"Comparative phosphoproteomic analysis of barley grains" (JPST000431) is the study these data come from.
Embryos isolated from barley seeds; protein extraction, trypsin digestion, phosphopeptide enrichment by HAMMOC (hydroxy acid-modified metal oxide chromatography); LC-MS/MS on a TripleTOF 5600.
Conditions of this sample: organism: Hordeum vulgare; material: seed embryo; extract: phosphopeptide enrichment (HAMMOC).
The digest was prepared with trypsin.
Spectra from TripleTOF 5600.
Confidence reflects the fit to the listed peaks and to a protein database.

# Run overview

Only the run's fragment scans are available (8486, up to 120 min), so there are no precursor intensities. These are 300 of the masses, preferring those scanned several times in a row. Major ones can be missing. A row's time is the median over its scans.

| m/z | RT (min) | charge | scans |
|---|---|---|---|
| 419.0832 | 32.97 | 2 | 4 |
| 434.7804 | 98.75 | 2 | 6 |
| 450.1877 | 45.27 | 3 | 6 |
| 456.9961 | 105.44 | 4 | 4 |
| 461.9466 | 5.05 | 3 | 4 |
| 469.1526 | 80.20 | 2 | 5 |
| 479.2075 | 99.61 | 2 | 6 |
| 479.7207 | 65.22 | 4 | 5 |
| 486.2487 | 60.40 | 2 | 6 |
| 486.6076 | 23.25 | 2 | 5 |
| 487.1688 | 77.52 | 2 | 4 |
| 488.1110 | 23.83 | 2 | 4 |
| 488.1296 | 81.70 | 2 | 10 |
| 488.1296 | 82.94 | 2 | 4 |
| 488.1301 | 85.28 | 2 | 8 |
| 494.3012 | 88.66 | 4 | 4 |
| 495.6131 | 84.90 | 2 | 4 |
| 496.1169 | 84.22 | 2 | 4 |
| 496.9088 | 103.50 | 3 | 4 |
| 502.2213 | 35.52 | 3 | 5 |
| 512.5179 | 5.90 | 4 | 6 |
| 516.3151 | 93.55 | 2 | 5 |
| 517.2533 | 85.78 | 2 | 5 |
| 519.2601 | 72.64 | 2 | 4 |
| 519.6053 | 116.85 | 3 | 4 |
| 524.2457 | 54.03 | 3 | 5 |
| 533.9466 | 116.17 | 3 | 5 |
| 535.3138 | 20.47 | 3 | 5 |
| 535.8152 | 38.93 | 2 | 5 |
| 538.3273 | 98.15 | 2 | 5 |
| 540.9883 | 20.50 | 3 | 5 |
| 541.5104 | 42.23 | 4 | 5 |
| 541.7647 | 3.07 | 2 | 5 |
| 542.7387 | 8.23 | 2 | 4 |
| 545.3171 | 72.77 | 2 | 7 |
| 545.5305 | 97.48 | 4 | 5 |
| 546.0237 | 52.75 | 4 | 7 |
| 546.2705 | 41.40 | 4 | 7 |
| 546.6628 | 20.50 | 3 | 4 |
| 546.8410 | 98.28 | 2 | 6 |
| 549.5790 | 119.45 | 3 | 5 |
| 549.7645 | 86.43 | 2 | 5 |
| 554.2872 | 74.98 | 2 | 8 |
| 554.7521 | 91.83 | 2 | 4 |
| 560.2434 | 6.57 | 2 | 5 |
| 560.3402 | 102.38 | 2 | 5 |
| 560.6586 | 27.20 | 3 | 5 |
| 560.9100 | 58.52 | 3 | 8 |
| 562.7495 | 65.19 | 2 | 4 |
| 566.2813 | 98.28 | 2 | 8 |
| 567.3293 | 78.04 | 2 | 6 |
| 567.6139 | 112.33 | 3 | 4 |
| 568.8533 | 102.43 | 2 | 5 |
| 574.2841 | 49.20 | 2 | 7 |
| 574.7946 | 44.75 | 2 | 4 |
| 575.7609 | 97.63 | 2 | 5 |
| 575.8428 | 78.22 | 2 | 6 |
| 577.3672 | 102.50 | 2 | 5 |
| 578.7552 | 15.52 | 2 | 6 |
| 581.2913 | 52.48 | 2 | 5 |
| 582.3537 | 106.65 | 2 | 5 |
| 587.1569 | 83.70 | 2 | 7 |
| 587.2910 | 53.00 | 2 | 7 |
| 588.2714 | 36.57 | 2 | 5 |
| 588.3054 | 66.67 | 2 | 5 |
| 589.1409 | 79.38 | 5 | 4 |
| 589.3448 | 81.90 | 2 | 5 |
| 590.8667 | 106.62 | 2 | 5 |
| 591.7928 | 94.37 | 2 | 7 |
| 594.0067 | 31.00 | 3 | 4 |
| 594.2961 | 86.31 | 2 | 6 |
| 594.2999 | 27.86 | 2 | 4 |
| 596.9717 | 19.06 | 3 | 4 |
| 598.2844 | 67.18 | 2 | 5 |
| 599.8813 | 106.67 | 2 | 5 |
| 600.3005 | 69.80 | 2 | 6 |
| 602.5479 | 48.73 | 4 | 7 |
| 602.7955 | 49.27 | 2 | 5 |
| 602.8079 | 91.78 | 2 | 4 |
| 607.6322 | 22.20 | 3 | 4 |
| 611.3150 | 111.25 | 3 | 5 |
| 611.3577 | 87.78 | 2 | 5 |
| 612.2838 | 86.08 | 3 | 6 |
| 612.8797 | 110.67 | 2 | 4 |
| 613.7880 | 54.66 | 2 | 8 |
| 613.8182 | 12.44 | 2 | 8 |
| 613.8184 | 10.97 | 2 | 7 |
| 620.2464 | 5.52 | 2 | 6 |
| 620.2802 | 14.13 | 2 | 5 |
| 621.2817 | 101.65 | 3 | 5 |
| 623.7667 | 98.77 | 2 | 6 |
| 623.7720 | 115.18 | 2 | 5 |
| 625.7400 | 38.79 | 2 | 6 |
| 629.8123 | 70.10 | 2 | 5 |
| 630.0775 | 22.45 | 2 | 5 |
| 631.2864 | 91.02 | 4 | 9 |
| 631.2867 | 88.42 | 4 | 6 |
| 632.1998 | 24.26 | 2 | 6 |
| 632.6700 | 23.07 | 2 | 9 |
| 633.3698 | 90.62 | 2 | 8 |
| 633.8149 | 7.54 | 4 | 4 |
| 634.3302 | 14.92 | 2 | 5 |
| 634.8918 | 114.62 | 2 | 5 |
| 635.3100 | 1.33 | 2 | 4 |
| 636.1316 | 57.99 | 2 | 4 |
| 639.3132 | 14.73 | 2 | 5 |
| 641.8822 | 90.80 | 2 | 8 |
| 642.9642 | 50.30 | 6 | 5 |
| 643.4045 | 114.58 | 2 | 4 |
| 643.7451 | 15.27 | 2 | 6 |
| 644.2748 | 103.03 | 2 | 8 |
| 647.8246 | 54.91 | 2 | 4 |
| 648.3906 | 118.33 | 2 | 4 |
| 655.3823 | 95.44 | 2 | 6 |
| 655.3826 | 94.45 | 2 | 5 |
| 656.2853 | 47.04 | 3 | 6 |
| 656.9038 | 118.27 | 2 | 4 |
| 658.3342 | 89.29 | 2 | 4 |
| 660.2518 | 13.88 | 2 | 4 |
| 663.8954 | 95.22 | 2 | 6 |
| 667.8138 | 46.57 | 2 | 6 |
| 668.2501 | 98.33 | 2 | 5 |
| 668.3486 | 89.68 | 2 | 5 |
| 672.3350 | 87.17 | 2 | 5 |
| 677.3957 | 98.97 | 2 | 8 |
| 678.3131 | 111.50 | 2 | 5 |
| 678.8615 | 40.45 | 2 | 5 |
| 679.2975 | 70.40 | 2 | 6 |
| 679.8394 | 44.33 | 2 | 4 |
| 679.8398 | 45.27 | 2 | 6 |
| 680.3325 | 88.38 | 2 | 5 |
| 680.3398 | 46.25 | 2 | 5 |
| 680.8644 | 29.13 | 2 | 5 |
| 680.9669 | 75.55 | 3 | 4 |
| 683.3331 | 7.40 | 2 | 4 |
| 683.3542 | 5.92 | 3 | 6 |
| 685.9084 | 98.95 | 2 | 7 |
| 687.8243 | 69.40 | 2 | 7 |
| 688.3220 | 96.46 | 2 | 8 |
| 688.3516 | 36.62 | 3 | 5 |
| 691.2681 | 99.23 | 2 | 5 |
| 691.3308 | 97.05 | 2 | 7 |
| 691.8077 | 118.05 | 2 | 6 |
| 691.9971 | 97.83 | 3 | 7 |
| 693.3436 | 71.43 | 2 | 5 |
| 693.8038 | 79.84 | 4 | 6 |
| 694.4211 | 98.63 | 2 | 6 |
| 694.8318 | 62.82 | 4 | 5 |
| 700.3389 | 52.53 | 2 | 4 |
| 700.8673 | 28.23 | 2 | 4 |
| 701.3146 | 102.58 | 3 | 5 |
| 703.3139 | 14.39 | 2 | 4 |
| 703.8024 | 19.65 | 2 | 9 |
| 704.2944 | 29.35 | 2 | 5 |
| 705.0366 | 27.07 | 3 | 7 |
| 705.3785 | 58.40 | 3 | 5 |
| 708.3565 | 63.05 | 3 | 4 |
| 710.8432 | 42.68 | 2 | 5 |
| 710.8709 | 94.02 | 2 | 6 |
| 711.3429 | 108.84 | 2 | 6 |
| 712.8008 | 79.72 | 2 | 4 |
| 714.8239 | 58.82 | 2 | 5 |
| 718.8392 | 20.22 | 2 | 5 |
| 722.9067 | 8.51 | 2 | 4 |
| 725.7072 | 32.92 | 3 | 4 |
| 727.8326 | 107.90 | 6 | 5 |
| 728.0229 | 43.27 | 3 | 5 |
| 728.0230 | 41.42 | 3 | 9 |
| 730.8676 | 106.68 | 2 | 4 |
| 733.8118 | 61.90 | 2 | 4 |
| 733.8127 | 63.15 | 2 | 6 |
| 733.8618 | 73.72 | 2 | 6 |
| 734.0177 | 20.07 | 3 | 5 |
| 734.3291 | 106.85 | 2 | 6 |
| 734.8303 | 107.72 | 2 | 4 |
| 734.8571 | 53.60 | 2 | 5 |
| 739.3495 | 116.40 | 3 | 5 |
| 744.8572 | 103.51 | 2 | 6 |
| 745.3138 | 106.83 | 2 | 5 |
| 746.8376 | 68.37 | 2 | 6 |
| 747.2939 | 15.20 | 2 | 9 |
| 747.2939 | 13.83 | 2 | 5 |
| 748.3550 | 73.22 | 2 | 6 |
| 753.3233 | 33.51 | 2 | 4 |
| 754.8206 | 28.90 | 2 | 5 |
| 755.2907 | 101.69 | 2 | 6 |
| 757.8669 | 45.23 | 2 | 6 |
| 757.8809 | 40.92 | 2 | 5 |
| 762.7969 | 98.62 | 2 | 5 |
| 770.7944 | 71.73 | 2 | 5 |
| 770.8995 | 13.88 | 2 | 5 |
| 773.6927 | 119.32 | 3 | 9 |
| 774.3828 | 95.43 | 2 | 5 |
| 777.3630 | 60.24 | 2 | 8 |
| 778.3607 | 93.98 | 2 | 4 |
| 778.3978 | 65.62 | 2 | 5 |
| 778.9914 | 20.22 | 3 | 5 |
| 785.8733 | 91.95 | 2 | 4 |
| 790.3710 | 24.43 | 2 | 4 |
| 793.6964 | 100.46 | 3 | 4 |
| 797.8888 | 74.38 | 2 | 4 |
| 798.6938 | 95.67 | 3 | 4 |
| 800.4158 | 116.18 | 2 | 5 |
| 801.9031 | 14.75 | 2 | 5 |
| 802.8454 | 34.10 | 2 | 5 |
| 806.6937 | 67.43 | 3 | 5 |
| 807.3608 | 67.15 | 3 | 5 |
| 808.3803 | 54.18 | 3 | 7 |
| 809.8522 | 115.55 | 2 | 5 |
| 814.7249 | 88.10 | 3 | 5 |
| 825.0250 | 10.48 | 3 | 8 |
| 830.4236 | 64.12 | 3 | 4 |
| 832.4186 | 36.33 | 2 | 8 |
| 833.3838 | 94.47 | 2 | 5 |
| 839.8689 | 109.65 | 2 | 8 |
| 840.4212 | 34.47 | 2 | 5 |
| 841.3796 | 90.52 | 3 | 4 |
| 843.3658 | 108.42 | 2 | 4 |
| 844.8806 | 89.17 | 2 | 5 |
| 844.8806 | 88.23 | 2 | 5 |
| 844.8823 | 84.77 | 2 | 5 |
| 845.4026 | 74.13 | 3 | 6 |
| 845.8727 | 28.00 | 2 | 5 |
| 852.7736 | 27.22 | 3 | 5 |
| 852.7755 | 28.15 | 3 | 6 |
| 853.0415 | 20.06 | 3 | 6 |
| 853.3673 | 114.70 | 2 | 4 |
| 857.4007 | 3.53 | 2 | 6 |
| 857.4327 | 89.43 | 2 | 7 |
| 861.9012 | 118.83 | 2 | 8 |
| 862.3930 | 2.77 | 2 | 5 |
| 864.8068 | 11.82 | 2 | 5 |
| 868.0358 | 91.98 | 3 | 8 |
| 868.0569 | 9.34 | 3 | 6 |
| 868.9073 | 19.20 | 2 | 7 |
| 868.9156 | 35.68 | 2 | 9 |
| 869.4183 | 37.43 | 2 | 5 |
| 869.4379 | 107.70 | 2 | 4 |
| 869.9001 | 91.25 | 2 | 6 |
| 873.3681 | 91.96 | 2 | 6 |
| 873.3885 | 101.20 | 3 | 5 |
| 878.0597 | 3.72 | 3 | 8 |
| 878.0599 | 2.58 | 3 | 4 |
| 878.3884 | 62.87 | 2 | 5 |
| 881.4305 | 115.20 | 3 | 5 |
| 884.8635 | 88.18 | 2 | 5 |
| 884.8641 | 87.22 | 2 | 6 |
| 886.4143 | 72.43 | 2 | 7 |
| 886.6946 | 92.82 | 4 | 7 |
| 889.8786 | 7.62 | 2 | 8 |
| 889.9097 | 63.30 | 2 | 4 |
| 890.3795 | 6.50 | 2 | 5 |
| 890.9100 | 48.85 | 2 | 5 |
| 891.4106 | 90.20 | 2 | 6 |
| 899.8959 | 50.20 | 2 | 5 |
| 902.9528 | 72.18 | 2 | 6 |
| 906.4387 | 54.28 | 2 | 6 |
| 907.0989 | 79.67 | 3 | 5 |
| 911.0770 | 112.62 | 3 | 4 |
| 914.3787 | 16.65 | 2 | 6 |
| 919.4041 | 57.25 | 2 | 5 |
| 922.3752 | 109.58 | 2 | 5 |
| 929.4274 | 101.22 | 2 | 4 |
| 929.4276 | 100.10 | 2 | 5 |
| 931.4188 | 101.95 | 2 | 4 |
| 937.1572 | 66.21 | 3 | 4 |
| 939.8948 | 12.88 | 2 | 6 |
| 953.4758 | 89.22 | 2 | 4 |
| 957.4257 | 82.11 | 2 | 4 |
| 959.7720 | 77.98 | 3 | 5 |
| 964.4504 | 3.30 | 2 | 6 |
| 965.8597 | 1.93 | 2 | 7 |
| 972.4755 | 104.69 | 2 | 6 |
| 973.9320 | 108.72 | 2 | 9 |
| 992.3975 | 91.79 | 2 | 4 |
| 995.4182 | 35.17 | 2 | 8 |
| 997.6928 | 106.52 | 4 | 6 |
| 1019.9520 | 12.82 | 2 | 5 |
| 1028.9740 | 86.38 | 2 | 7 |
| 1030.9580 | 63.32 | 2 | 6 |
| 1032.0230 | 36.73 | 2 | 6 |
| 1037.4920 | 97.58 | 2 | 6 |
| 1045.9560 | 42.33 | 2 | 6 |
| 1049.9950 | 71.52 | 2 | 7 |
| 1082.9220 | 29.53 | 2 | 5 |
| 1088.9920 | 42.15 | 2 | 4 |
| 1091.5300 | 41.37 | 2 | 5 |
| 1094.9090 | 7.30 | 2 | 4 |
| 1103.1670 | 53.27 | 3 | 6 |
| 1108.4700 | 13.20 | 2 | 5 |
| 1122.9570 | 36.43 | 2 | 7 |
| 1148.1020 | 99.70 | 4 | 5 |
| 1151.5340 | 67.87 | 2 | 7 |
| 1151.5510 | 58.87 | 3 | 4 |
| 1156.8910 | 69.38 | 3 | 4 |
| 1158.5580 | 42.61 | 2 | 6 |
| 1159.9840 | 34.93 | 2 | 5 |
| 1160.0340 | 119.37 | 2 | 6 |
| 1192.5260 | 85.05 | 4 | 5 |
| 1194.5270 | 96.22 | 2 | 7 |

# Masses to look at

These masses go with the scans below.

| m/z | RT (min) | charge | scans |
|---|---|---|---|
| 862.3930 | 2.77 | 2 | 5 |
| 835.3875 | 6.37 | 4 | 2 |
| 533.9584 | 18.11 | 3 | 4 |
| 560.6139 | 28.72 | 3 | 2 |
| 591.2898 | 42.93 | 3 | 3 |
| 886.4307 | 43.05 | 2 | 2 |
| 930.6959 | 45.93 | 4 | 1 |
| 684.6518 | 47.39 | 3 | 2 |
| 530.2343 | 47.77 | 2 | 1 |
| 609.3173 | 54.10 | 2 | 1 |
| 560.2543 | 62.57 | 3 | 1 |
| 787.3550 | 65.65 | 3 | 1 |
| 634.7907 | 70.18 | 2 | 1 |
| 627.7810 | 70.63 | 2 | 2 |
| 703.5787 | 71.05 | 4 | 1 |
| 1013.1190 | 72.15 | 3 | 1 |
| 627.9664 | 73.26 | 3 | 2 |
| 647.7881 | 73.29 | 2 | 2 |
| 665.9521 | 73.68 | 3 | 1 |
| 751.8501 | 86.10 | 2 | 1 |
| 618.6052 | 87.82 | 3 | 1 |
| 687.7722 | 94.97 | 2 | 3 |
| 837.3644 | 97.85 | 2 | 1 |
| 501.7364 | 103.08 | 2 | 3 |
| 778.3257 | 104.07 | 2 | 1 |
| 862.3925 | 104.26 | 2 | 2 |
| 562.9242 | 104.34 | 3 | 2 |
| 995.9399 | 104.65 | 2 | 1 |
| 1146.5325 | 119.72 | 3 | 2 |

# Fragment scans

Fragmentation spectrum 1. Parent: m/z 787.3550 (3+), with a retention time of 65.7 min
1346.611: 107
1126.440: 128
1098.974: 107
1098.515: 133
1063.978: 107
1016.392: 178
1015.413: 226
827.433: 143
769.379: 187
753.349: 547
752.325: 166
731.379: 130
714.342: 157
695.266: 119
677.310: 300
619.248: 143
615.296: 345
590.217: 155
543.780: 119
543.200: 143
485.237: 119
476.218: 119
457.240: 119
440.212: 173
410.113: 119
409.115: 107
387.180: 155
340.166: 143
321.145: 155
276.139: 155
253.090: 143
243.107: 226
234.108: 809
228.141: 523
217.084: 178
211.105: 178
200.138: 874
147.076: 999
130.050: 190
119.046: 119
Matched peaks: y1-NH3 (130.05); y1 (147.08); a2 (200.14); b2-NH3 (211.11); y2-NH3 (217.08); y2 (234.11); int NQ (243.11); y3 (321.15); a5 (457.24); b5 (485.24); int PEHDES (695.27); b7-NH3 (714.34); b7 (731.38); b8-NH3 (827.43); y9 (1015.41); b19++ (1063.98); b20-NH3++ (1098.97); y10-NH3 (1126.44)
Candidates:
- NLEGAFVLNQMQPEHDESSSQ - 0.90

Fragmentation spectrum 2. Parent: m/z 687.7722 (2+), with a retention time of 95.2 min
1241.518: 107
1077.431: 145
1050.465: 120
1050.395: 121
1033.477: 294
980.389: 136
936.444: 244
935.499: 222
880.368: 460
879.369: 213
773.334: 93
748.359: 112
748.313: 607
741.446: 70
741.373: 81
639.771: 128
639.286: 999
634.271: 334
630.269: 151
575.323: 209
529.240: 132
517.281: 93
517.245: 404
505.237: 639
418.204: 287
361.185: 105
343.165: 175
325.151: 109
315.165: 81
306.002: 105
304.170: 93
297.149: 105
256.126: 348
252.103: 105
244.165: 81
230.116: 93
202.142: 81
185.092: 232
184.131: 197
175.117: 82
Matched peaks: y1 (175.12); b4 (315.17); y3 (361.19); y4 (418.20); y5 (505.24); b6-H3PO4 (529.24); y6 (634.27); y7 (748.31); y8 (879.37)
Candidates:
- GGLST[Phospho]MNESGGER - 0.60
- GGLS[Phospho]TMNESGGER - 0.40

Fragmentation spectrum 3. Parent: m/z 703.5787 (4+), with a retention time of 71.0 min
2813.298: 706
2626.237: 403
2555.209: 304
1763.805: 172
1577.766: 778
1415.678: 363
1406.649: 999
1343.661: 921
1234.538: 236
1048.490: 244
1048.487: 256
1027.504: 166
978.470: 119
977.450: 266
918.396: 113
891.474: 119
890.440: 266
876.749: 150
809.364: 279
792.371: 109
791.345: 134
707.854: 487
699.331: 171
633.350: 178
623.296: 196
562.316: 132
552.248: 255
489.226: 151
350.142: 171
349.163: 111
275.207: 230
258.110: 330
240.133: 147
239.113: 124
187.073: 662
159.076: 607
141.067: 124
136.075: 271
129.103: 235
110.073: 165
Matched peaks: Imm-H (110.07); y1-H2O (129.10); Imm-Y (136.08); a2 (159.08); b2 (187.07); int HT (239.11); int PAA (240.13); b3 (258.11); y2 (275.21); b10++ (489.23); y5 (562.32); y6 (633.35); precursor-NH3++++ (699.33); y15++ (707.85); b8-H2O (791.35); b8 (809.36); y9 (890.44); b10 (977.45); y10 (1027.50); b11 (1048.49); b13 (1234.54); y14 (1343.66); y16 (1577.77); y18 (1763.81)
Candidates:
- DAAGQQHTPAAGEYAGTGTHGAEATGEKK - 0.90

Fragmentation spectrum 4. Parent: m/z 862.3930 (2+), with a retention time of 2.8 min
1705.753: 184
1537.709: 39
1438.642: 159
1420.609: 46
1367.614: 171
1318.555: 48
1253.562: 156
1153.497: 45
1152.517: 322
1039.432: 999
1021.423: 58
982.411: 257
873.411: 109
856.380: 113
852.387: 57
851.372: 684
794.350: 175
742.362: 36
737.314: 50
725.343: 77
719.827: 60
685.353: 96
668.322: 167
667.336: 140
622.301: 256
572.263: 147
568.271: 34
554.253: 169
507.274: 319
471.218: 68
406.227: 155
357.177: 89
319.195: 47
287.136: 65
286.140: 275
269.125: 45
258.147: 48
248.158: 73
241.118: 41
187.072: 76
Matched peaks: b2 (187.07); y2 (248.16); a3 (258.15); int ANT-H2O (269.13); b3 (286.14); int ANT (287.14); y3 (319.20); b4 (357.18); y4 (406.23); b5 (471.22); y5 (507.27); b6-H2O (554.25); b6 (572.26); y6 (622.30); b7-H2O (667.34); b7-NH3 (668.32); b7 (685.35); y15++ (719.83); b8-NH3 (725.34); b8 (742.36); y8 (794.35); y9 (851.37); b9-NH3 (856.38); b9 (873.41); y10 (982.41); y11-H2O (1021.42); y11 (1039.43); y12 (1152.52); y13 (1253.56); b14 (1318.56); y14 (1367.61); y15 (1438.64); y16 (1537.71)
Candidates:
- DAVANTLGMGGDN[Deamidated]TSATK - 0.99

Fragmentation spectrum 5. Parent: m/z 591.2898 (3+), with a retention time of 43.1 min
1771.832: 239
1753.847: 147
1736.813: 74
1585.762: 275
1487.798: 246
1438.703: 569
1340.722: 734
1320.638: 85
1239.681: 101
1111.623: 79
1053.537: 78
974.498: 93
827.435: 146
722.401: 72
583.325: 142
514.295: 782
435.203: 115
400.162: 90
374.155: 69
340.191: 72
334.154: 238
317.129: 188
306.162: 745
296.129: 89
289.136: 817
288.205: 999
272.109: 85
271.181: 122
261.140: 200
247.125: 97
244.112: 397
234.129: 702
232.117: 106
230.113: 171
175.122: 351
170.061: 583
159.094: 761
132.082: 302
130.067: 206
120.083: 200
Matched peaks: Imm-F (120.08); Imm-W (159.09); y1 (175.12); int TQ (230.11); y2-NH3 (271.18); y2 (288.21); a2 (306.16); b2 (334.15); b3 (435.20); y4 (514.30); y5-H3PO4 (583.33); y10-H3PO4 (1111.62); y11-H3PO4 (1239.68); y11-NH3 (1320.64); y12-H3PO4 (1340.72); y12 (1438.70); y13-H3PO4 (1487.80); y13 (1585.76)
Candidates:
- WFTQTASLRS[Phospho]PEIR - 0.90

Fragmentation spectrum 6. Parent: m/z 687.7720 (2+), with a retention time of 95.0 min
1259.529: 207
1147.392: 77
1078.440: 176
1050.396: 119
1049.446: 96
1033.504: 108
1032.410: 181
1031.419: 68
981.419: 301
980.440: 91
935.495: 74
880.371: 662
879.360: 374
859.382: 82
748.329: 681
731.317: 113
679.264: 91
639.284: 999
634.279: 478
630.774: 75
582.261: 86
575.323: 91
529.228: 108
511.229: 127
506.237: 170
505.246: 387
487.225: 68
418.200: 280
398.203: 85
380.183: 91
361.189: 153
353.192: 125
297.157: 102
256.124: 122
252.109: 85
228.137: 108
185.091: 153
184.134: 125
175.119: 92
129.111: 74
Matched peaks: y1 (175.12); b3 (228.14); b4-H3PO4 (297.16); y3 (361.19); b5-H3PO4 (398.20); y4 (418.20); y5-H2O (487.23); y5 (505.25); y6 (634.28); precursor-NH3++ (679.26); y7 (748.33); y8 (879.36); y10-H3PO4 (1049.45); y10 (1147.39)
Candidates:
- GGLS[Phospho]TMNESGGER - 0.90
- GGLST[Phospho]MNESGGER - 0.05

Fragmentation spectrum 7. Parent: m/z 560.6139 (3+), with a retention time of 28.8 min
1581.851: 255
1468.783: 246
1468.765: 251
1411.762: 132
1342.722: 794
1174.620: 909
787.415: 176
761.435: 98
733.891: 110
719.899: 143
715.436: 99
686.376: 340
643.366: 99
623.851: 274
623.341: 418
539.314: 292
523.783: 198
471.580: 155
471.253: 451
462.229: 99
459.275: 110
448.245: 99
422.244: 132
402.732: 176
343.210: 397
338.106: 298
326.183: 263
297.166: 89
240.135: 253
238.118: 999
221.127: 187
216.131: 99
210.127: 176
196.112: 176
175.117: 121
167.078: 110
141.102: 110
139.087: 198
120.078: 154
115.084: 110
Matched peaks: Imm-F (120.08); y1 (175.12); b3-H3PO4 (240.14); y3-NH3 (326.18); b3 (338.11); y3 (343.21); y7++ (402.73); y12+++ (448.25); y8++ (459.28); y9++ (523.78); y5-NH3 (539.31); y11++ (623.34); y6-NH3 (686.38); y7-NH3 (787.42); y10 (1174.62); y12 (1342.72); y13-H3PO4 (1411.76); y14-H3PO4 (1468.77)
Candidates:
- LGS[Phospho]PAQELTFGRPAR - 0.99

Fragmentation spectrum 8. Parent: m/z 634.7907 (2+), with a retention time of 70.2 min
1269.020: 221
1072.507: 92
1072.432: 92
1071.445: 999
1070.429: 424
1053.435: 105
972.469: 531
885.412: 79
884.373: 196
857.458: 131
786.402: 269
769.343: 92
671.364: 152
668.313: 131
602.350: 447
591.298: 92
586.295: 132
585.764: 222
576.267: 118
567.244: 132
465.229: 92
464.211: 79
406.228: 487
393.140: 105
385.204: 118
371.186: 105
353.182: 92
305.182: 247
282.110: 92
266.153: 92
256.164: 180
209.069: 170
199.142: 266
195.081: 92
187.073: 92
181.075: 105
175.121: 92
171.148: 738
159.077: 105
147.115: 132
Matched peaks: y1 (147.12); int SA (159.08); a2 (171.15); b2 (199.14); b3 (256.16); y3 (305.18); b4 (385.20); y4 (406.23); y6 (602.35); y7-H3PO4 (671.36); y7 (769.34); y8-H3PO4 (786.40); y8 (884.37); y10-H3PO4 (972.47); y10 (1070.43)
Candidates:
- VVGEDS[Phospho]PVTSAK - 0.99

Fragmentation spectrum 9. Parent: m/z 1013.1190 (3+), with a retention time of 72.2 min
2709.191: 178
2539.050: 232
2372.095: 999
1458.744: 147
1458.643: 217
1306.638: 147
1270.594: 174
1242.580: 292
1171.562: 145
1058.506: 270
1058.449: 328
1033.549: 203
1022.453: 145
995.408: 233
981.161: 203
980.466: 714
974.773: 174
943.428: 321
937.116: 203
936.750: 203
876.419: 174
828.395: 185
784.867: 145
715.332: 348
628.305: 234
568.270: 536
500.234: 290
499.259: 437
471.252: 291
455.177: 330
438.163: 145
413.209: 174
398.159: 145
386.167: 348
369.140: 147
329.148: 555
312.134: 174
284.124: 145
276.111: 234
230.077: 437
Matched peaks: b2 (230.08); b3 (329.15); b4-NH3 (369.14); b4 (386.17); y3 (413.21); a5 (471.25); b5 (499.26); b6-H3PO4 (568.27); y5 (628.31); y6 (715.33); y14-H2O++ (784.87); b9-H3PO4 (876.42); precursor-H3PO4+++ (980.47); y10 (1171.56); y11 (1242.58); y13 (1458.64); y22 (2372.10); y23 (2539.05); y25 (2709.19)
Candidates:
- NDVGLS[Phospho]PPNYSAGVQSEALDDLSQSHEK - 0.85

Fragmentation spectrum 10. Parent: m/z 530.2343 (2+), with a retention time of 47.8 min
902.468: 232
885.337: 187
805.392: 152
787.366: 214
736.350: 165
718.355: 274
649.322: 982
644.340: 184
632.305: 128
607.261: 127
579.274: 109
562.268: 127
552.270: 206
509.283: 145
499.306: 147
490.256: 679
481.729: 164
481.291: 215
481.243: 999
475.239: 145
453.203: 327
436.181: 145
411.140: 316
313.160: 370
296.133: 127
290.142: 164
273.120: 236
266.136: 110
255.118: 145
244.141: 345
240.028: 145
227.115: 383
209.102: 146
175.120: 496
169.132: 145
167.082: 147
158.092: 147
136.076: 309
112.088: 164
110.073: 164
Matched peaks: Imm-Y (136.08); y1-NH3 (158.09); y1 (175.12); b2-NH3 (227.12); b2 (244.14); y2-NH3 (273.12); y2 (290.14); b3-H3PO4 (313.16); b3 (411.14); y3-NH3 (436.18); y3 (453.20); precursor-H3PO4++ (481.24); b5-H3PO4 (509.28); y4 (552.27); b5 (607.26); y5-NH3 (632.31); y5 (649.32); b7-H3PO4 (787.37); b7 (885.34)
Candidates:
- SRS[Phospho]PVYDR - 0.98

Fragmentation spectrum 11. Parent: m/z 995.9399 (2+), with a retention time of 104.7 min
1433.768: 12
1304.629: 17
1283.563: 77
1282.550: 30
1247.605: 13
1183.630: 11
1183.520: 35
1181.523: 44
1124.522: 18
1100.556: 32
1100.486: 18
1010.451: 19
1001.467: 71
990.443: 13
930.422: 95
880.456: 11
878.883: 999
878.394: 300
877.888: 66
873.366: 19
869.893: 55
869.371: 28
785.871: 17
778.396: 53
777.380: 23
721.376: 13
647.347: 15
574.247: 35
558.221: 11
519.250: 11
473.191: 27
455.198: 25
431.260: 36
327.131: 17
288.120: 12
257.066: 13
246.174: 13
Matched peaks: y4 (519.25); b5 (558.22); y8 (930.42); y9 (1001.47); b11-H2O (1100.49); y11 (1247.61); y12 (1304.63)
Candidates:
- AQDQDEGFVAGPEQQSRE - 0.90

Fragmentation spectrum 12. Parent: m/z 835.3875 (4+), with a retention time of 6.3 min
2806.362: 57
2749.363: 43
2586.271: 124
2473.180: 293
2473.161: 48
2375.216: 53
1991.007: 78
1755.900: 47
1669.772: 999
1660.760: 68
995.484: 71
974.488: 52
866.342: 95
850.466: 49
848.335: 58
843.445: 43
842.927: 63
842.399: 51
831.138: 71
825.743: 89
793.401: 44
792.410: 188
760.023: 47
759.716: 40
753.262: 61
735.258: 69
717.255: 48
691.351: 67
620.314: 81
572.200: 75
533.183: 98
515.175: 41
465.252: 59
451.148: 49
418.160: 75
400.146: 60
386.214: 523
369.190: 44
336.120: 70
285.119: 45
Matched peaks: b4-H2O (285.12); int DGY (336.12); y4-NH3 (369.19); y4 (386.21); b5-H2O (400.15); b5 (418.16); int DDGY (451.15); b6-H2O (515.18); b6 (533.18); b7-H2O (572.20); b8-H2O (735.26); b8 (753.26); b25+++ (760.02); y17-H3PO4++ (793.40); precursor-NH3++++ (831.14); y17++ (842.40); y18-H3PO4++ (842.93); b9-H2O (848.34); y9-H3PO4 (850.47); b9 (866.34); precursor++ (1669.77); y19-H3PO4 (1755.90); y26-H3PO4 (2375.22); y26 (2473.18); y27 (2586.27); y28 (2749.36); y29 (2806.36)
Candidates:
- AGSSDDGYLPVTGAGHAVGEGGGHQLPARGT[Phospho]PGGR - 0.90

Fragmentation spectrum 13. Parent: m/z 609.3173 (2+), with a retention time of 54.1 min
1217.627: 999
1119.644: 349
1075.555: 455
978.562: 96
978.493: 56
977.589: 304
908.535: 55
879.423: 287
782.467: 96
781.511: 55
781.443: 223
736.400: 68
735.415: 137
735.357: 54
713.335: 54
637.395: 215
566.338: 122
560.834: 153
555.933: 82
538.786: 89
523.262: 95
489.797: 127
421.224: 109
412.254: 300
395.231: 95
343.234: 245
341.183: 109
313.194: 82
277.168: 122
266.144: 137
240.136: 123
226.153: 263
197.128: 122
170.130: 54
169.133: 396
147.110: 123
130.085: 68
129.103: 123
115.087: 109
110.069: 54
Matched peaks: a2 (115.09); y1-H2O (129.10); y1-NH3 (130.09); b3 (240.14); int PVGS (341.18); y3 (343.23); y4-H3PO4 (412.25); y6-H3PO4 (637.40); y8-H3PO4 (781.44); y8 (879.42); y10-H3PO4 (977.59); y9 (978.49); y10 (1075.56); precursor (1217.63)
Candidates:
- AAPVGSPKS[Phospho]PVK - 0.98

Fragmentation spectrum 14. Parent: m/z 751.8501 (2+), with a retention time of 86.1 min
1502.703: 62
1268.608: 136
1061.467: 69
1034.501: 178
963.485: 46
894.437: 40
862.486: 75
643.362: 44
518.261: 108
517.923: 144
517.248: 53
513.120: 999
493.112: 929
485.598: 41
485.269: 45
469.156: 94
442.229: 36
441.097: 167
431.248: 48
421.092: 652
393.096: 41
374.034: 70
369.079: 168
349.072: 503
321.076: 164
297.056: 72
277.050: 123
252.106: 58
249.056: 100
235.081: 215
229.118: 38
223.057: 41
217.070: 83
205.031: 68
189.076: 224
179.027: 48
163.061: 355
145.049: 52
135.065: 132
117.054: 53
Matched peaks: b2 (229.12); b5 (442.23); y10-H3PO4 (963.49); y10 (1061.47)
Candidates:
- VEAAAPS[Phospho]PGPANDVK - 0.60

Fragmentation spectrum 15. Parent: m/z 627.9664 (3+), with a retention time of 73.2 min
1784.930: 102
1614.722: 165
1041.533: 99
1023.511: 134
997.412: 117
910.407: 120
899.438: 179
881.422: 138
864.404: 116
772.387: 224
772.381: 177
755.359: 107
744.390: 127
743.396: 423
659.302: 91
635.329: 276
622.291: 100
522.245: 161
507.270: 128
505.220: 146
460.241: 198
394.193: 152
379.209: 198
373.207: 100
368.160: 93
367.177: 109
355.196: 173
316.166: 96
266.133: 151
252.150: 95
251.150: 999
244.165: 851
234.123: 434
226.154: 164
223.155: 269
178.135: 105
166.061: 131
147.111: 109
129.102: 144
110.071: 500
Matched peaks: Imm-H (110.07); y1-H2O (129.10); y1 (147.11); a2 (223.16); y2-H2O (226.15); y2 (244.17); b2 (251.15); y3-H2O (355.20); y3 (373.21); b3 (379.21); y4 (460.24); b4 (507.27); int HQQQ (522.25); precursor-NH3+++ (622.29); b5 (635.33); y7 (743.40); a6 (744.39); b13++ (755.36); b6 (772.39); y9-H3PO4 (899.44); y8 (910.41); y9 (997.41); b9-H3PO4 (1041.53); y14-NH3 (1614.72)
Candidates:
- LHQQQHLSS[Phospho]PSVSEPK - 0.80
- LHQQQHLS[Phospho]SPSVSEPK - 0.15

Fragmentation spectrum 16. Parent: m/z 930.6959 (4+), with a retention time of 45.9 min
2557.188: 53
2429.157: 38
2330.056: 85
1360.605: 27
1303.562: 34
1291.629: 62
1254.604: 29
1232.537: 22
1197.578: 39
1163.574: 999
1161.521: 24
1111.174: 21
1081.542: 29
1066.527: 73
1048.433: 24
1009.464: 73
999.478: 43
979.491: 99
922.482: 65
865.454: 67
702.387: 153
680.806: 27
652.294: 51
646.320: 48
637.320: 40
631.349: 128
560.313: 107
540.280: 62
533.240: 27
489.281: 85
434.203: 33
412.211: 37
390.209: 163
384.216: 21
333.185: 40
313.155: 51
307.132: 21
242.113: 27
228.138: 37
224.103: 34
Matched peaks: int PSG-H2O (224.10); int PSG (242.11); y3 (333.19); y4 (390.21); y5 (489.28); int PSGAVQ (540.28); y6 (560.31); y7 (631.35); y14-H2O++ (637.32); y14++ (646.32); b13++ (652.29); b14++ (680.81); y8 (702.39); y9 (865.45); y10 (922.48); y11 (979.49); b21++ (1009.46); b10 (1048.43); y12 (1066.53); y24++ (1081.54); b11 (1161.52); y13 (1163.57); b12 (1232.54); y14 (1291.63); b13 (1303.56); b14 (1360.61); b25 (2330.06); b26 (2429.16); b27 (2557.19)
Candidates:
- GGGRS[Phospho]PDNQVLAAGPTPAGAYPSGAVQPSGGYAAAVGGTR - 0.99

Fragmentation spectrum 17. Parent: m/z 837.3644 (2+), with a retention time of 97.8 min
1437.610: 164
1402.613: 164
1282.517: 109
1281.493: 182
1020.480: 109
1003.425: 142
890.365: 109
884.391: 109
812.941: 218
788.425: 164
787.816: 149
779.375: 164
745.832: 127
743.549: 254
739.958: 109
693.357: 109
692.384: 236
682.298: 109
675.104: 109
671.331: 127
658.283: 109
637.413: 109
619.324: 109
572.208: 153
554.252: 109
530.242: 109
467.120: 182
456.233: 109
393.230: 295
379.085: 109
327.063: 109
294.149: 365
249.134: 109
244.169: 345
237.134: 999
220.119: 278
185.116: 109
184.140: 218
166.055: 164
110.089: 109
Matched peaks: b2 (237.13); y2 (244.17); b4 (393.23); b6 (671.33); b9-H3PO4 (884.39); y9 (1003.43); y10-H3PO4 (1020.48); y13 (1437.61)
Candidates:
- VHGVYDGSS[Phospho]PYSTPK - 0.50
- VHGVYDGSSPYST[Phospho]PK - 0.25
- VHGVYDGS[Phospho]SPYSTPK - 0.10
- VHGVYDGSSPYS[Phospho]TPK - 0.10

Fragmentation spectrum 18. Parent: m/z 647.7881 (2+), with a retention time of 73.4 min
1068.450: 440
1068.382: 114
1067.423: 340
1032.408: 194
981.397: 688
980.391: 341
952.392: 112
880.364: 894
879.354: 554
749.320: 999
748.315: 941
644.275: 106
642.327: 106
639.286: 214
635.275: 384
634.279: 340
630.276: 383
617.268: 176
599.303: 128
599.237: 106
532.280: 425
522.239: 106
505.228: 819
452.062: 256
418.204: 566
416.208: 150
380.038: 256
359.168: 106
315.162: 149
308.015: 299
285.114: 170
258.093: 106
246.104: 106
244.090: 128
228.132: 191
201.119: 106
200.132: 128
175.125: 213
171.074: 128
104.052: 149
Compared with scan 6, the neutral mass is about 79.97 Da lighter. Recurring here: that scan's b3, y4, y6, y7 and y8. Moved by the same mass: that scan's y10 to 1067.42.
Matched peaks: Imm-M (104.05); int LS (201.12); b3 (228.13); int NE (244.09); b4 (315.16); b5 (416.21); y4 (418.20); y5 (505.23); y6 (634.28); b7-NH3 (644.28); y7 (748.32); y8 (879.35); y9 (980.39); y10 (1067.42)
Candidates:
- GGLSTMNESGGER - 0.99

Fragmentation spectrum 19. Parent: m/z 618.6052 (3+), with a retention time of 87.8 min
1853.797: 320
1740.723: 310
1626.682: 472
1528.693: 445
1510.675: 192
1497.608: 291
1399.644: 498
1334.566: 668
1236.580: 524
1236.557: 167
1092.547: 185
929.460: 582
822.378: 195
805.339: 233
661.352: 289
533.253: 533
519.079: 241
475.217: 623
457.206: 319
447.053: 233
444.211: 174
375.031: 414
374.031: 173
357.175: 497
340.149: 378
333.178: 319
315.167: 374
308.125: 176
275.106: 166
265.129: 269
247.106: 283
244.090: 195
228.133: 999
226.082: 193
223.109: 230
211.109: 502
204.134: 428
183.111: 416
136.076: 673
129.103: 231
Matched peaks: y1-H2O (129.10); Imm-Y (136.08); y2 (204.13); b2-NH3 (211.11); b2 (228.13); int YGS (308.13); y3-H2O (315.17); y3 (333.18); b3-NH3 (340.15); b3 (357.18); y4-H2O (444.21); y5 (533.25); y6 (661.35); y14-NH3++ (805.34); y9-H3PO4 (929.46); y10-H3PO4 (1092.55); y12-H3PO4 (1236.58); y12 (1334.57); y13-H3PO4 (1399.64); y13 (1497.61); y14-H3PO4 (1528.69); y14 (1626.68); y15 (1740.72); precursor (1853.80)
Candidates:
- LNEYGSYAS[Phospho]QKAEEGK - 0.95

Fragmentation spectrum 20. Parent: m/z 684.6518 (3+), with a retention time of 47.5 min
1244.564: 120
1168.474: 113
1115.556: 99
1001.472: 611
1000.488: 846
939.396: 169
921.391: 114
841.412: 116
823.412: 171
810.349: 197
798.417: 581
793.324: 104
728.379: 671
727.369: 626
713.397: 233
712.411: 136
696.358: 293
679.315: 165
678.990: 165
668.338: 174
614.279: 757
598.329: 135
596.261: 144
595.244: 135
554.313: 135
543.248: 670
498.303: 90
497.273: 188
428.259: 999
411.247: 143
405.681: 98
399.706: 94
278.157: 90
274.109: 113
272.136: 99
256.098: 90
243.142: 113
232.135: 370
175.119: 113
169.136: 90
Matched peaks: y1 (175.12); b2 (272.14); b8++ (399.71); y7++ (405.68); y4 (428.26); b5 (543.25); y6-H3PO4 (598.33); b6 (614.28); b7 (727.37); y7-NH3 (793.32); b8 (798.42); y7 (810.35); y8-H3PO4 (841.41); y8-H2O (921.39); y8 (939.40); b10 (1000.49)
Candidates:
- DRGVDALASDLENTS[Phospho]PVGR - 0.95

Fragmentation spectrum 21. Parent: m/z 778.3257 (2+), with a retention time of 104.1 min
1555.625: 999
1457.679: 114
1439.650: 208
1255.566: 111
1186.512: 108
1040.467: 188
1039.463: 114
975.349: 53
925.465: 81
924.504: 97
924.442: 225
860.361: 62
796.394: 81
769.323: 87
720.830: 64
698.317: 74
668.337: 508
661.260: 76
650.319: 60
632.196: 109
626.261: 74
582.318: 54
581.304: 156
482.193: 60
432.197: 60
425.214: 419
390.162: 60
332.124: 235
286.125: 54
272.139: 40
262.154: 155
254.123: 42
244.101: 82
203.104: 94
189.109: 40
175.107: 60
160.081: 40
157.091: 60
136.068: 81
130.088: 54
Matched peaks: a2 (175.11); b2 (203.10); y2 (262.15); y3 (425.21); y5 (581.30); b5 (632.20); y6-H2O (650.32); y6 (668.34); precursor-H2O++ (769.32); y7 (796.39); y8 (924.44); b8 (975.35); y9 (1039.46); y11-H3PO4 (1255.57)
Candidates:
- TTS[Phospho]FDQQSGVYSR - 0.95

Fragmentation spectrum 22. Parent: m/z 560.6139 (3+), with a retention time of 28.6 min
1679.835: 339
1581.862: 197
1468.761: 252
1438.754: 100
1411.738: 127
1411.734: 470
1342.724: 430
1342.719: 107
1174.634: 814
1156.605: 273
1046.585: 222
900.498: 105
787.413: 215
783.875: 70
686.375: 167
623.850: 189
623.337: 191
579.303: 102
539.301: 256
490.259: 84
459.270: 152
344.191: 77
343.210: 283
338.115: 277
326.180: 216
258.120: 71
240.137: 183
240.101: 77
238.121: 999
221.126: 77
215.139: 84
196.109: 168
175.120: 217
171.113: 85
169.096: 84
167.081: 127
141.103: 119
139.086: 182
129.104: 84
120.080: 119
Same precursor as scan 7 and at about the same time. Shared peaks include scan 7's b3, y1, y3, y8++, y10, y11++ and y12.
Matched peaks: Imm-F (120.08); int PA-CO (141.10); int PA (169.10); b2 (171.11); y1 (175.12); int LT (215.14); b3-H3PO4 (240.14); y3-NH3 (326.18); b3 (338.12); y3 (343.21); y8++ (459.27); y5-NH3 (539.30); y10-NH3++ (579.30); y11++ (623.34); y6-NH3 (686.38); y14++ (783.88); y8-NH3 (900.50); y9 (1046.59); y10 (1174.63); y12 (1342.72); y13-H3PO4 (1411.74); y14-H3PO4 (1468.76); precursor (1679.84)
Candidates:
- LGS[Phospho]PAQELTFGRPAR - 0.99

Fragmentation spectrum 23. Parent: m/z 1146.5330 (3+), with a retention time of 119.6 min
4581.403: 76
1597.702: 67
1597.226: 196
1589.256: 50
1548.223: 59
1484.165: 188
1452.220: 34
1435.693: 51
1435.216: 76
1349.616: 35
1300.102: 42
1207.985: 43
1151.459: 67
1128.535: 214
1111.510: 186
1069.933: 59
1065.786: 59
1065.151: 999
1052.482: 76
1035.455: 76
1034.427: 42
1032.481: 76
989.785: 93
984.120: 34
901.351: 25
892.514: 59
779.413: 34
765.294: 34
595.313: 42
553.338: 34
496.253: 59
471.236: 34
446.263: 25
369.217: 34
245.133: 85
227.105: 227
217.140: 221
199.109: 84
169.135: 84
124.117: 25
Matched peaks: a2 (217.14); b2 (245.13); y4 (446.26); b4 (471.24); int PTAVAL (553.34); y17++ (1034.43); y18++ (1069.93); y22++ (1300.10); y23++ (1349.62); y26-H3PO4++ (1435.22); y25++ (1435.69); y26++ (1484.17); y28-H3PO4++ (1548.22); y28++ (1597.23)
Candidates:
- LMPEPTAVALLYAQQQQQLM[Oxidation]HDNMGS[Phospho]GIEK - 0.50
- LMPEPTAVALLYAQQQQQLMHDNM[Oxidation]GS[Phospho]GIEK - 0.35

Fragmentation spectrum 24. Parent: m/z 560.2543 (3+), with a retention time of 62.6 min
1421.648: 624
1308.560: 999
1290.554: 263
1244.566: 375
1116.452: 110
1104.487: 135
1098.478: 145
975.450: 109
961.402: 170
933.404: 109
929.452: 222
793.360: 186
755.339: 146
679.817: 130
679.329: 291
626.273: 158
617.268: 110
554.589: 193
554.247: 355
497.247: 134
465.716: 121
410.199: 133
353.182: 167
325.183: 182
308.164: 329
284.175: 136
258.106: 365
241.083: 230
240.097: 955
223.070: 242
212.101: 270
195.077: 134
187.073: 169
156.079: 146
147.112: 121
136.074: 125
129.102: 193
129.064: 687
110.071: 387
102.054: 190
Matched peaks: a1 (102.05); Imm-H (110.07); y1-H2O (129.10); Imm-Y (136.07); y1 (147.11); b2-H2O (240.10); b2-NH3 (241.08); b2 (258.11); y2 (284.18); b3-H2O (353.18); b4-H2O (410.20); precursor-H2O+++ (554.25); y5 (617.27); y10++ (626.27); y8-CH4SO (929.45); y8-H2O (975.45); y9-H2O (1104.49); y11-CH4SO (1244.57); y11-H2O (1290.55); y11 (1308.56); y12 (1421.65)
Candidates:
- EQLGEEGYREM[Oxidation]GHK - 0.90

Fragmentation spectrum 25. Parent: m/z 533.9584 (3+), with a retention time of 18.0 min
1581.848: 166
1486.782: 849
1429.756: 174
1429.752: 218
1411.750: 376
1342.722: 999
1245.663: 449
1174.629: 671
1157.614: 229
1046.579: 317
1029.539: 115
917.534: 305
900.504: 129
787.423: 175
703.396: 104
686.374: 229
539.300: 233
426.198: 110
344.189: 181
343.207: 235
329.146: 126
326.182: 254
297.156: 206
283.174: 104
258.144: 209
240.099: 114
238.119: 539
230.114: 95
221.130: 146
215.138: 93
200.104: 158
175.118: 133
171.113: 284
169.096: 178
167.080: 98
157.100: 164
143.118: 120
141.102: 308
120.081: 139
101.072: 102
Compared with scan 7, the neutral mass is about 79.97 Da lighter. Shared peaks include that scan's y1, y3, y10 and y12. Shifted by that mass: scan 7's b3 to 258.14.
Matched peaks: Imm-Q (101.07); Imm-F (120.08); int PA-CO (141.10); a2 (143.12); int PA (169.10); b2 (171.11); y1 (175.12); int AQ (200.10); int LT (215.14); b3 (258.14); int PAQ (297.16); y3-NH3 (326.18); int AQE (329.15); y3 (343.21); int PAQE (426.20); y5-NH3 (539.30); y6-NH3 (686.37); y6 (703.40); y7-NH3 (787.42); y8-NH3 (900.50); y8 (917.53); y9-NH3 (1029.54); y9 (1046.58); y10-NH3 (1157.61); y10 (1174.63); y11 (1245.66); y12 (1342.72); y13-H2O (1411.75); y13 (1429.76); y14 (1486.78)
Candidates:
- LGSPAQELTFGRPAR - 0.99

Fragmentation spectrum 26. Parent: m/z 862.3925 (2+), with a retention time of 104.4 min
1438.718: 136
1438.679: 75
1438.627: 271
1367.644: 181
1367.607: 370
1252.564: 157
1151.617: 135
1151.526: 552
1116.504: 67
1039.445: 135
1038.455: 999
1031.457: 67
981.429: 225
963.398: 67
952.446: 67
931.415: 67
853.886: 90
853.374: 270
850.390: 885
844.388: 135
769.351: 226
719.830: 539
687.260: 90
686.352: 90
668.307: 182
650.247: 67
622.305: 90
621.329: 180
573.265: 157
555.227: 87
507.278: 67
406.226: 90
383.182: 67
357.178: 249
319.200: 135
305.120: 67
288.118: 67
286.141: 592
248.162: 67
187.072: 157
The same precursor as scan 4, but 102 min later. A modification may sit on another residue here, which would move the fragments between the two sites. Recurring here: scan 4's b4, y2, y3, y4, y5, y14, y15 and y15++.
Matched peaks: b2 (187.07); y2 (248.16); b3 (286.14); int AN[Deamidated]T (288.12); y3 (319.20); b4 (357.18); y4 (406.23); y5 (507.28); y6 (621.33); y15++ (719.83); y16++ (769.35); y9 (850.39); precursor-H2O++ (853.37); precursor-NH3++ (853.89); b10 (931.42); y10 (981.43); y11 (1038.46); y12 (1151.53); y13 (1252.56); y14 (1367.61); y15 (1438.63)
Candidates:
- DAVAN[Deamidated]TLGMGGDNTSATK - 0.99

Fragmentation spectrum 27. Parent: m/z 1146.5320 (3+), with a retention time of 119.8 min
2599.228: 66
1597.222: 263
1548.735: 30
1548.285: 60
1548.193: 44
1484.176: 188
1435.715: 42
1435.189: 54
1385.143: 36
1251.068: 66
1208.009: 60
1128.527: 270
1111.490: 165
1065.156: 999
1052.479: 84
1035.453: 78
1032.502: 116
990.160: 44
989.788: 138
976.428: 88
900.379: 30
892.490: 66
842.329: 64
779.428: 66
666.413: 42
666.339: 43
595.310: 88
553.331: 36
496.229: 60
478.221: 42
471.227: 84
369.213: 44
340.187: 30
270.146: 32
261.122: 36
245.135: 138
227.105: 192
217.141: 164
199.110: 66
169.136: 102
Matched peaks: a2 (217.14); b2 (245.14); int PTA (270.15); int PTAV (369.21); b4 (471.23); int PTAVAL (553.33); int PEPTAV (595.31); y28+++ (1065.16); y20++ (1208.01); y24++ (1385.14); y26-H3PO4++ (1435.19); y26++ (1484.18); y27++ (1548.74); y28++ (1597.22)
Candidates:
- LMPEPTAVALLYAQQQQQLMHDNM[Oxidation]GS[Phospho]GIEK - 0.40
- LMPEPTAVALLY[Phospho]AQQQQQLM[Oxidation]HDNMGSGIEK - 0.10
- LMPEPTAVALLY[Phospho]AQQQQQLMHDNM[Oxidation]GSGIEK - 0.05

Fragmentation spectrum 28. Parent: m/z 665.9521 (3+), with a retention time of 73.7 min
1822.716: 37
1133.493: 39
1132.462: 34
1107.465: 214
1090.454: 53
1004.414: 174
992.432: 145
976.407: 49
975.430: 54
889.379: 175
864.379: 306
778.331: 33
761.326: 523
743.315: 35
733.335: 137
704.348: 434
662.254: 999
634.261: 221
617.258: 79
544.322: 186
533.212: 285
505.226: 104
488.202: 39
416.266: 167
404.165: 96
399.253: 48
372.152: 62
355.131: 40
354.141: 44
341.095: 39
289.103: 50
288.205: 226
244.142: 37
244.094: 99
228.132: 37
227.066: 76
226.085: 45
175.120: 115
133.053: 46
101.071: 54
Matched peaks: Imm-Q (101.07); y1 (175.12); int VQ (228.13); int QD (244.09); b2 (244.14); y2 (288.21); int QDQ (372.15); b3 (404.17); y3 (416.27); y7-NH3++ (488.20); b4 (533.21); y4 (544.32); a5 (634.26); b5 (662.25); y5 (704.35); b6-H2O (743.32); b6 (761.33); y6 (864.38); b7 (889.38); y7-NH3 (975.43); a8 (976.41); y7 (992.43); b8 (1004.41); y8-NH3 (1090.45); y8 (1107.47); b9 (1132.46); y14-NH3 (1822.72)
Candidates:
- RSC[Carbamidomethyl]EEVQDQC[Carbamidomethyl]C[Carbamidomethyl]QQLR - 0.99

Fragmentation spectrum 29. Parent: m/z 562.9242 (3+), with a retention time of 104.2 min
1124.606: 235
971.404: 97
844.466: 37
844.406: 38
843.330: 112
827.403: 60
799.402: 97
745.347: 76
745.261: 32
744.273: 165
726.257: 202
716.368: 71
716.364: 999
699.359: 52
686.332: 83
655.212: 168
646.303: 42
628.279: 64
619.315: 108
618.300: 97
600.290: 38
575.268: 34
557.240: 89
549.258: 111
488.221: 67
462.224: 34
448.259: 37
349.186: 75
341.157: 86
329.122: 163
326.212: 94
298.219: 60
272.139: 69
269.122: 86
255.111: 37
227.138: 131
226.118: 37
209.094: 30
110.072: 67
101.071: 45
Matched peaks: Imm-Q (101.07); b2-NH3 (255.11); b2 (272.14); b3-H3PO4 (341.16); y3 (349.19); y4 (448.26); b4-H3PO4 (488.22); precursor-NH3+++ (557.24); b5-H3PO4 (575.27); y6 (619.32); b6-H3PO4 (646.30); b5-H2O (655.21); y7 (716.37); b6-H2O (726.26); b6 (744.27); y8-NH3 (827.40); b7 (843.33); b8 (971.40)
Candidates:
- RDS[Phospho]FSAVQPGNVSSR - 0.95

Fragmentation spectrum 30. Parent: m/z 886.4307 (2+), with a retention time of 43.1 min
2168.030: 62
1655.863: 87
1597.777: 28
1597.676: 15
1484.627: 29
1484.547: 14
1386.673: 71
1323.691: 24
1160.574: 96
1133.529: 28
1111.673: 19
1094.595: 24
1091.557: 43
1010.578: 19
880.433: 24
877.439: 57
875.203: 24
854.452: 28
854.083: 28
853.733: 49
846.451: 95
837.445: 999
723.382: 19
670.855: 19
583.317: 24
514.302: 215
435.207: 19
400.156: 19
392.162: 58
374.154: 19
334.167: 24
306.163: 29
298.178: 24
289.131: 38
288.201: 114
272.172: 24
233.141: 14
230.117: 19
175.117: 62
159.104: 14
Same neutral mass as scan 5, in a different charge state and at about the same time. The peaks in common include that scan's b3, y1, y2 and y4.
Matched peaks: y1 (175.12); y2 (288.20); a2 (306.16); b3 (435.21); y4 (514.30); y5-H3PO4 (583.32); y12-H3PO4++ (670.86); precursor-H3PO4++ (837.45); y9-H3PO4 (1010.58); b9 (1091.56); b10-H3PO4 (1160.57); b12-H3PO4 (1386.67); b12 (1484.63)
Candidates:
- WFTQTASLRS[Phospho]PEIR - 0.99

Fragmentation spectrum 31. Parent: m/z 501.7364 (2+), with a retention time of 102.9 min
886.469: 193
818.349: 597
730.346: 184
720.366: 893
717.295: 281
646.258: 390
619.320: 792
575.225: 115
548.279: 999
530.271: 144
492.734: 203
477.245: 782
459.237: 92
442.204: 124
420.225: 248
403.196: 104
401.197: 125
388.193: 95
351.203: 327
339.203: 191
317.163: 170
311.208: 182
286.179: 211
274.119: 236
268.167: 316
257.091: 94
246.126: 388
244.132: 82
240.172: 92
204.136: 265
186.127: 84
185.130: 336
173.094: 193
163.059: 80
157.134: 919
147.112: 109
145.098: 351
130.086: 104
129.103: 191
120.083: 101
Matched peaks: Imm-F (120.08); y1-H2O (129.10); y1-NH3 (130.09); int TA-CO (145.10); y1 (147.11); a2 (157.13); int TA (173.09); b2 (185.13); y2 (204.14); int TAA (244.13); b3-H2O (268.17); b3 (286.18); b4-H2O (339.20); y3 (351.20); y4-H3PO4 (420.23); y5-H3PO4 (477.25); precursor-H2O++ (492.73); y6-H3PO4 (548.28); y5 (575.23); y7-H3PO4 (619.32); y6 (646.26); y7 (717.30); y8-H3PO4 (720.37); y8 (818.35)
Candidates:
- ALTAAGS[Phospho]FGK - 0.99

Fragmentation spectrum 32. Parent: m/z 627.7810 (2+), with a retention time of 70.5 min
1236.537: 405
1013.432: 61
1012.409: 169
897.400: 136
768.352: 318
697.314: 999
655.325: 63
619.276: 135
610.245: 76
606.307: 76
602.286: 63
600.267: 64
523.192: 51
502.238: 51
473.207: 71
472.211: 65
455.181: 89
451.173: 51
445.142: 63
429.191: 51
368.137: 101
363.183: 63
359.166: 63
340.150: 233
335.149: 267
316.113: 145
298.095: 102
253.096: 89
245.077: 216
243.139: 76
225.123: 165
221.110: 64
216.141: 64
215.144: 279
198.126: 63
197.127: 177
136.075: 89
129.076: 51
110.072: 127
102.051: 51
Matched peaks: Imm-H (110.07); b2-H2O (225.12); int DE (245.08); int HC[Carbamidomethyl] (298.10); int DEA (316.11); y2 (335.15); b3-H2O (340.15); y3-NH3 (455.18); y3 (472.21); y4 (600.27); precursor-NH3++ (619.28); y5 (697.31); y6 (768.35); y7 (897.40); y8 (1012.41)
Candidates:
- ELDEAPQHC[Carbamidomethyl]R - 0.99

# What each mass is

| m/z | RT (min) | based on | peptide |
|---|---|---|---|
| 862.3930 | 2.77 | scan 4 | DAVANTLGMGGDN[Deamidated]TSATK |
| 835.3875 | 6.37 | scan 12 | AGSSDDGYLPVTGAGHAVGEGGGHQLPARGT[Phospho]PGGR |
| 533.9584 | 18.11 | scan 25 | LGSPAQELTFGRPAR |
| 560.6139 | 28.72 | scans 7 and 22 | LGS[Phospho]PAQELTFGRPAR |
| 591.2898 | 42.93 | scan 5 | WFTQTASLRS[Phospho]PEIR |
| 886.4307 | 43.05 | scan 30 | WFTQTASLRS[Phospho]PEIR |
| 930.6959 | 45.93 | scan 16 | GGGRS[Phospho]PDNQVLAAGPTPAGAYPSGAVQPSGGYAAAVGGTR |
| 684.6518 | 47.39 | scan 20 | DRGVDALASDLENTS[Phospho]PVGR |
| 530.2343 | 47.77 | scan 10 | SRS[Phospho]PVYDR |
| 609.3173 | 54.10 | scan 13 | AAPVGSPKS[Phospho]PVK |
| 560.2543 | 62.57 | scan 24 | EQLGEEGYREM[Oxidation]GHK |
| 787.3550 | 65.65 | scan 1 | NLEGAFVLNQMQPEHDESSSQ |
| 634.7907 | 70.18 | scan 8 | VVGEDS[Phospho]PVTSAK |
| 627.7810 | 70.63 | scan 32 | ELDEAPQHC[Carbamidomethyl]R |
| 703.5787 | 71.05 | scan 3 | DAAGQQHTPAAGEYAGTGTHGAEATGEKK |
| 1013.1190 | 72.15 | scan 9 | NDVGLS[Phospho]PPNYSAGVQSEALDDLSQSHEK |
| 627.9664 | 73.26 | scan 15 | LHQQQHLSS[Phospho]PSVSEPK (site uncertain) |
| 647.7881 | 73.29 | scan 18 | GGLSTMNESGGER |
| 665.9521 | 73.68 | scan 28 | RSC[Carbamidomethyl]EEVQDQC[Carbamidomethyl]C[Carbamidomethyl]QQLR |
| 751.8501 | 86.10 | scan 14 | VEAAAPS[Phospho]PGPANDVK (uncertain) |
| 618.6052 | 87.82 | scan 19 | LNEYGSYAS[Phospho]QKAEEGK |
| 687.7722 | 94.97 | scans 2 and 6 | GGLS[Phospho]TMNESGGER (site uncertain) |
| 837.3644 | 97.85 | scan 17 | VHGVYDGSS[Phospho]PYSTPK (site uncertain) |
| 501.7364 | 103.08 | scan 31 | ALTAAGS[Phospho]FGK |
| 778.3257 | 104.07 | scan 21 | TTS[Phospho]FDQQSGVYSR |
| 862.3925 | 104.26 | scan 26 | DAVAN[Deamidated]TLGMGGDNTSATK |
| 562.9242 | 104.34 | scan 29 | RDS[Phospho]FSAVQPGNVSSR |
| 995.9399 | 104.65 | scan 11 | AQDQDEGFVAGPEQQSRE |
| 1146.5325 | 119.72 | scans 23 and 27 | LMPEPTAVALLYAQQQQQLM[Oxidation]HDNMGS[Phospho]GIEK (site uncertain) |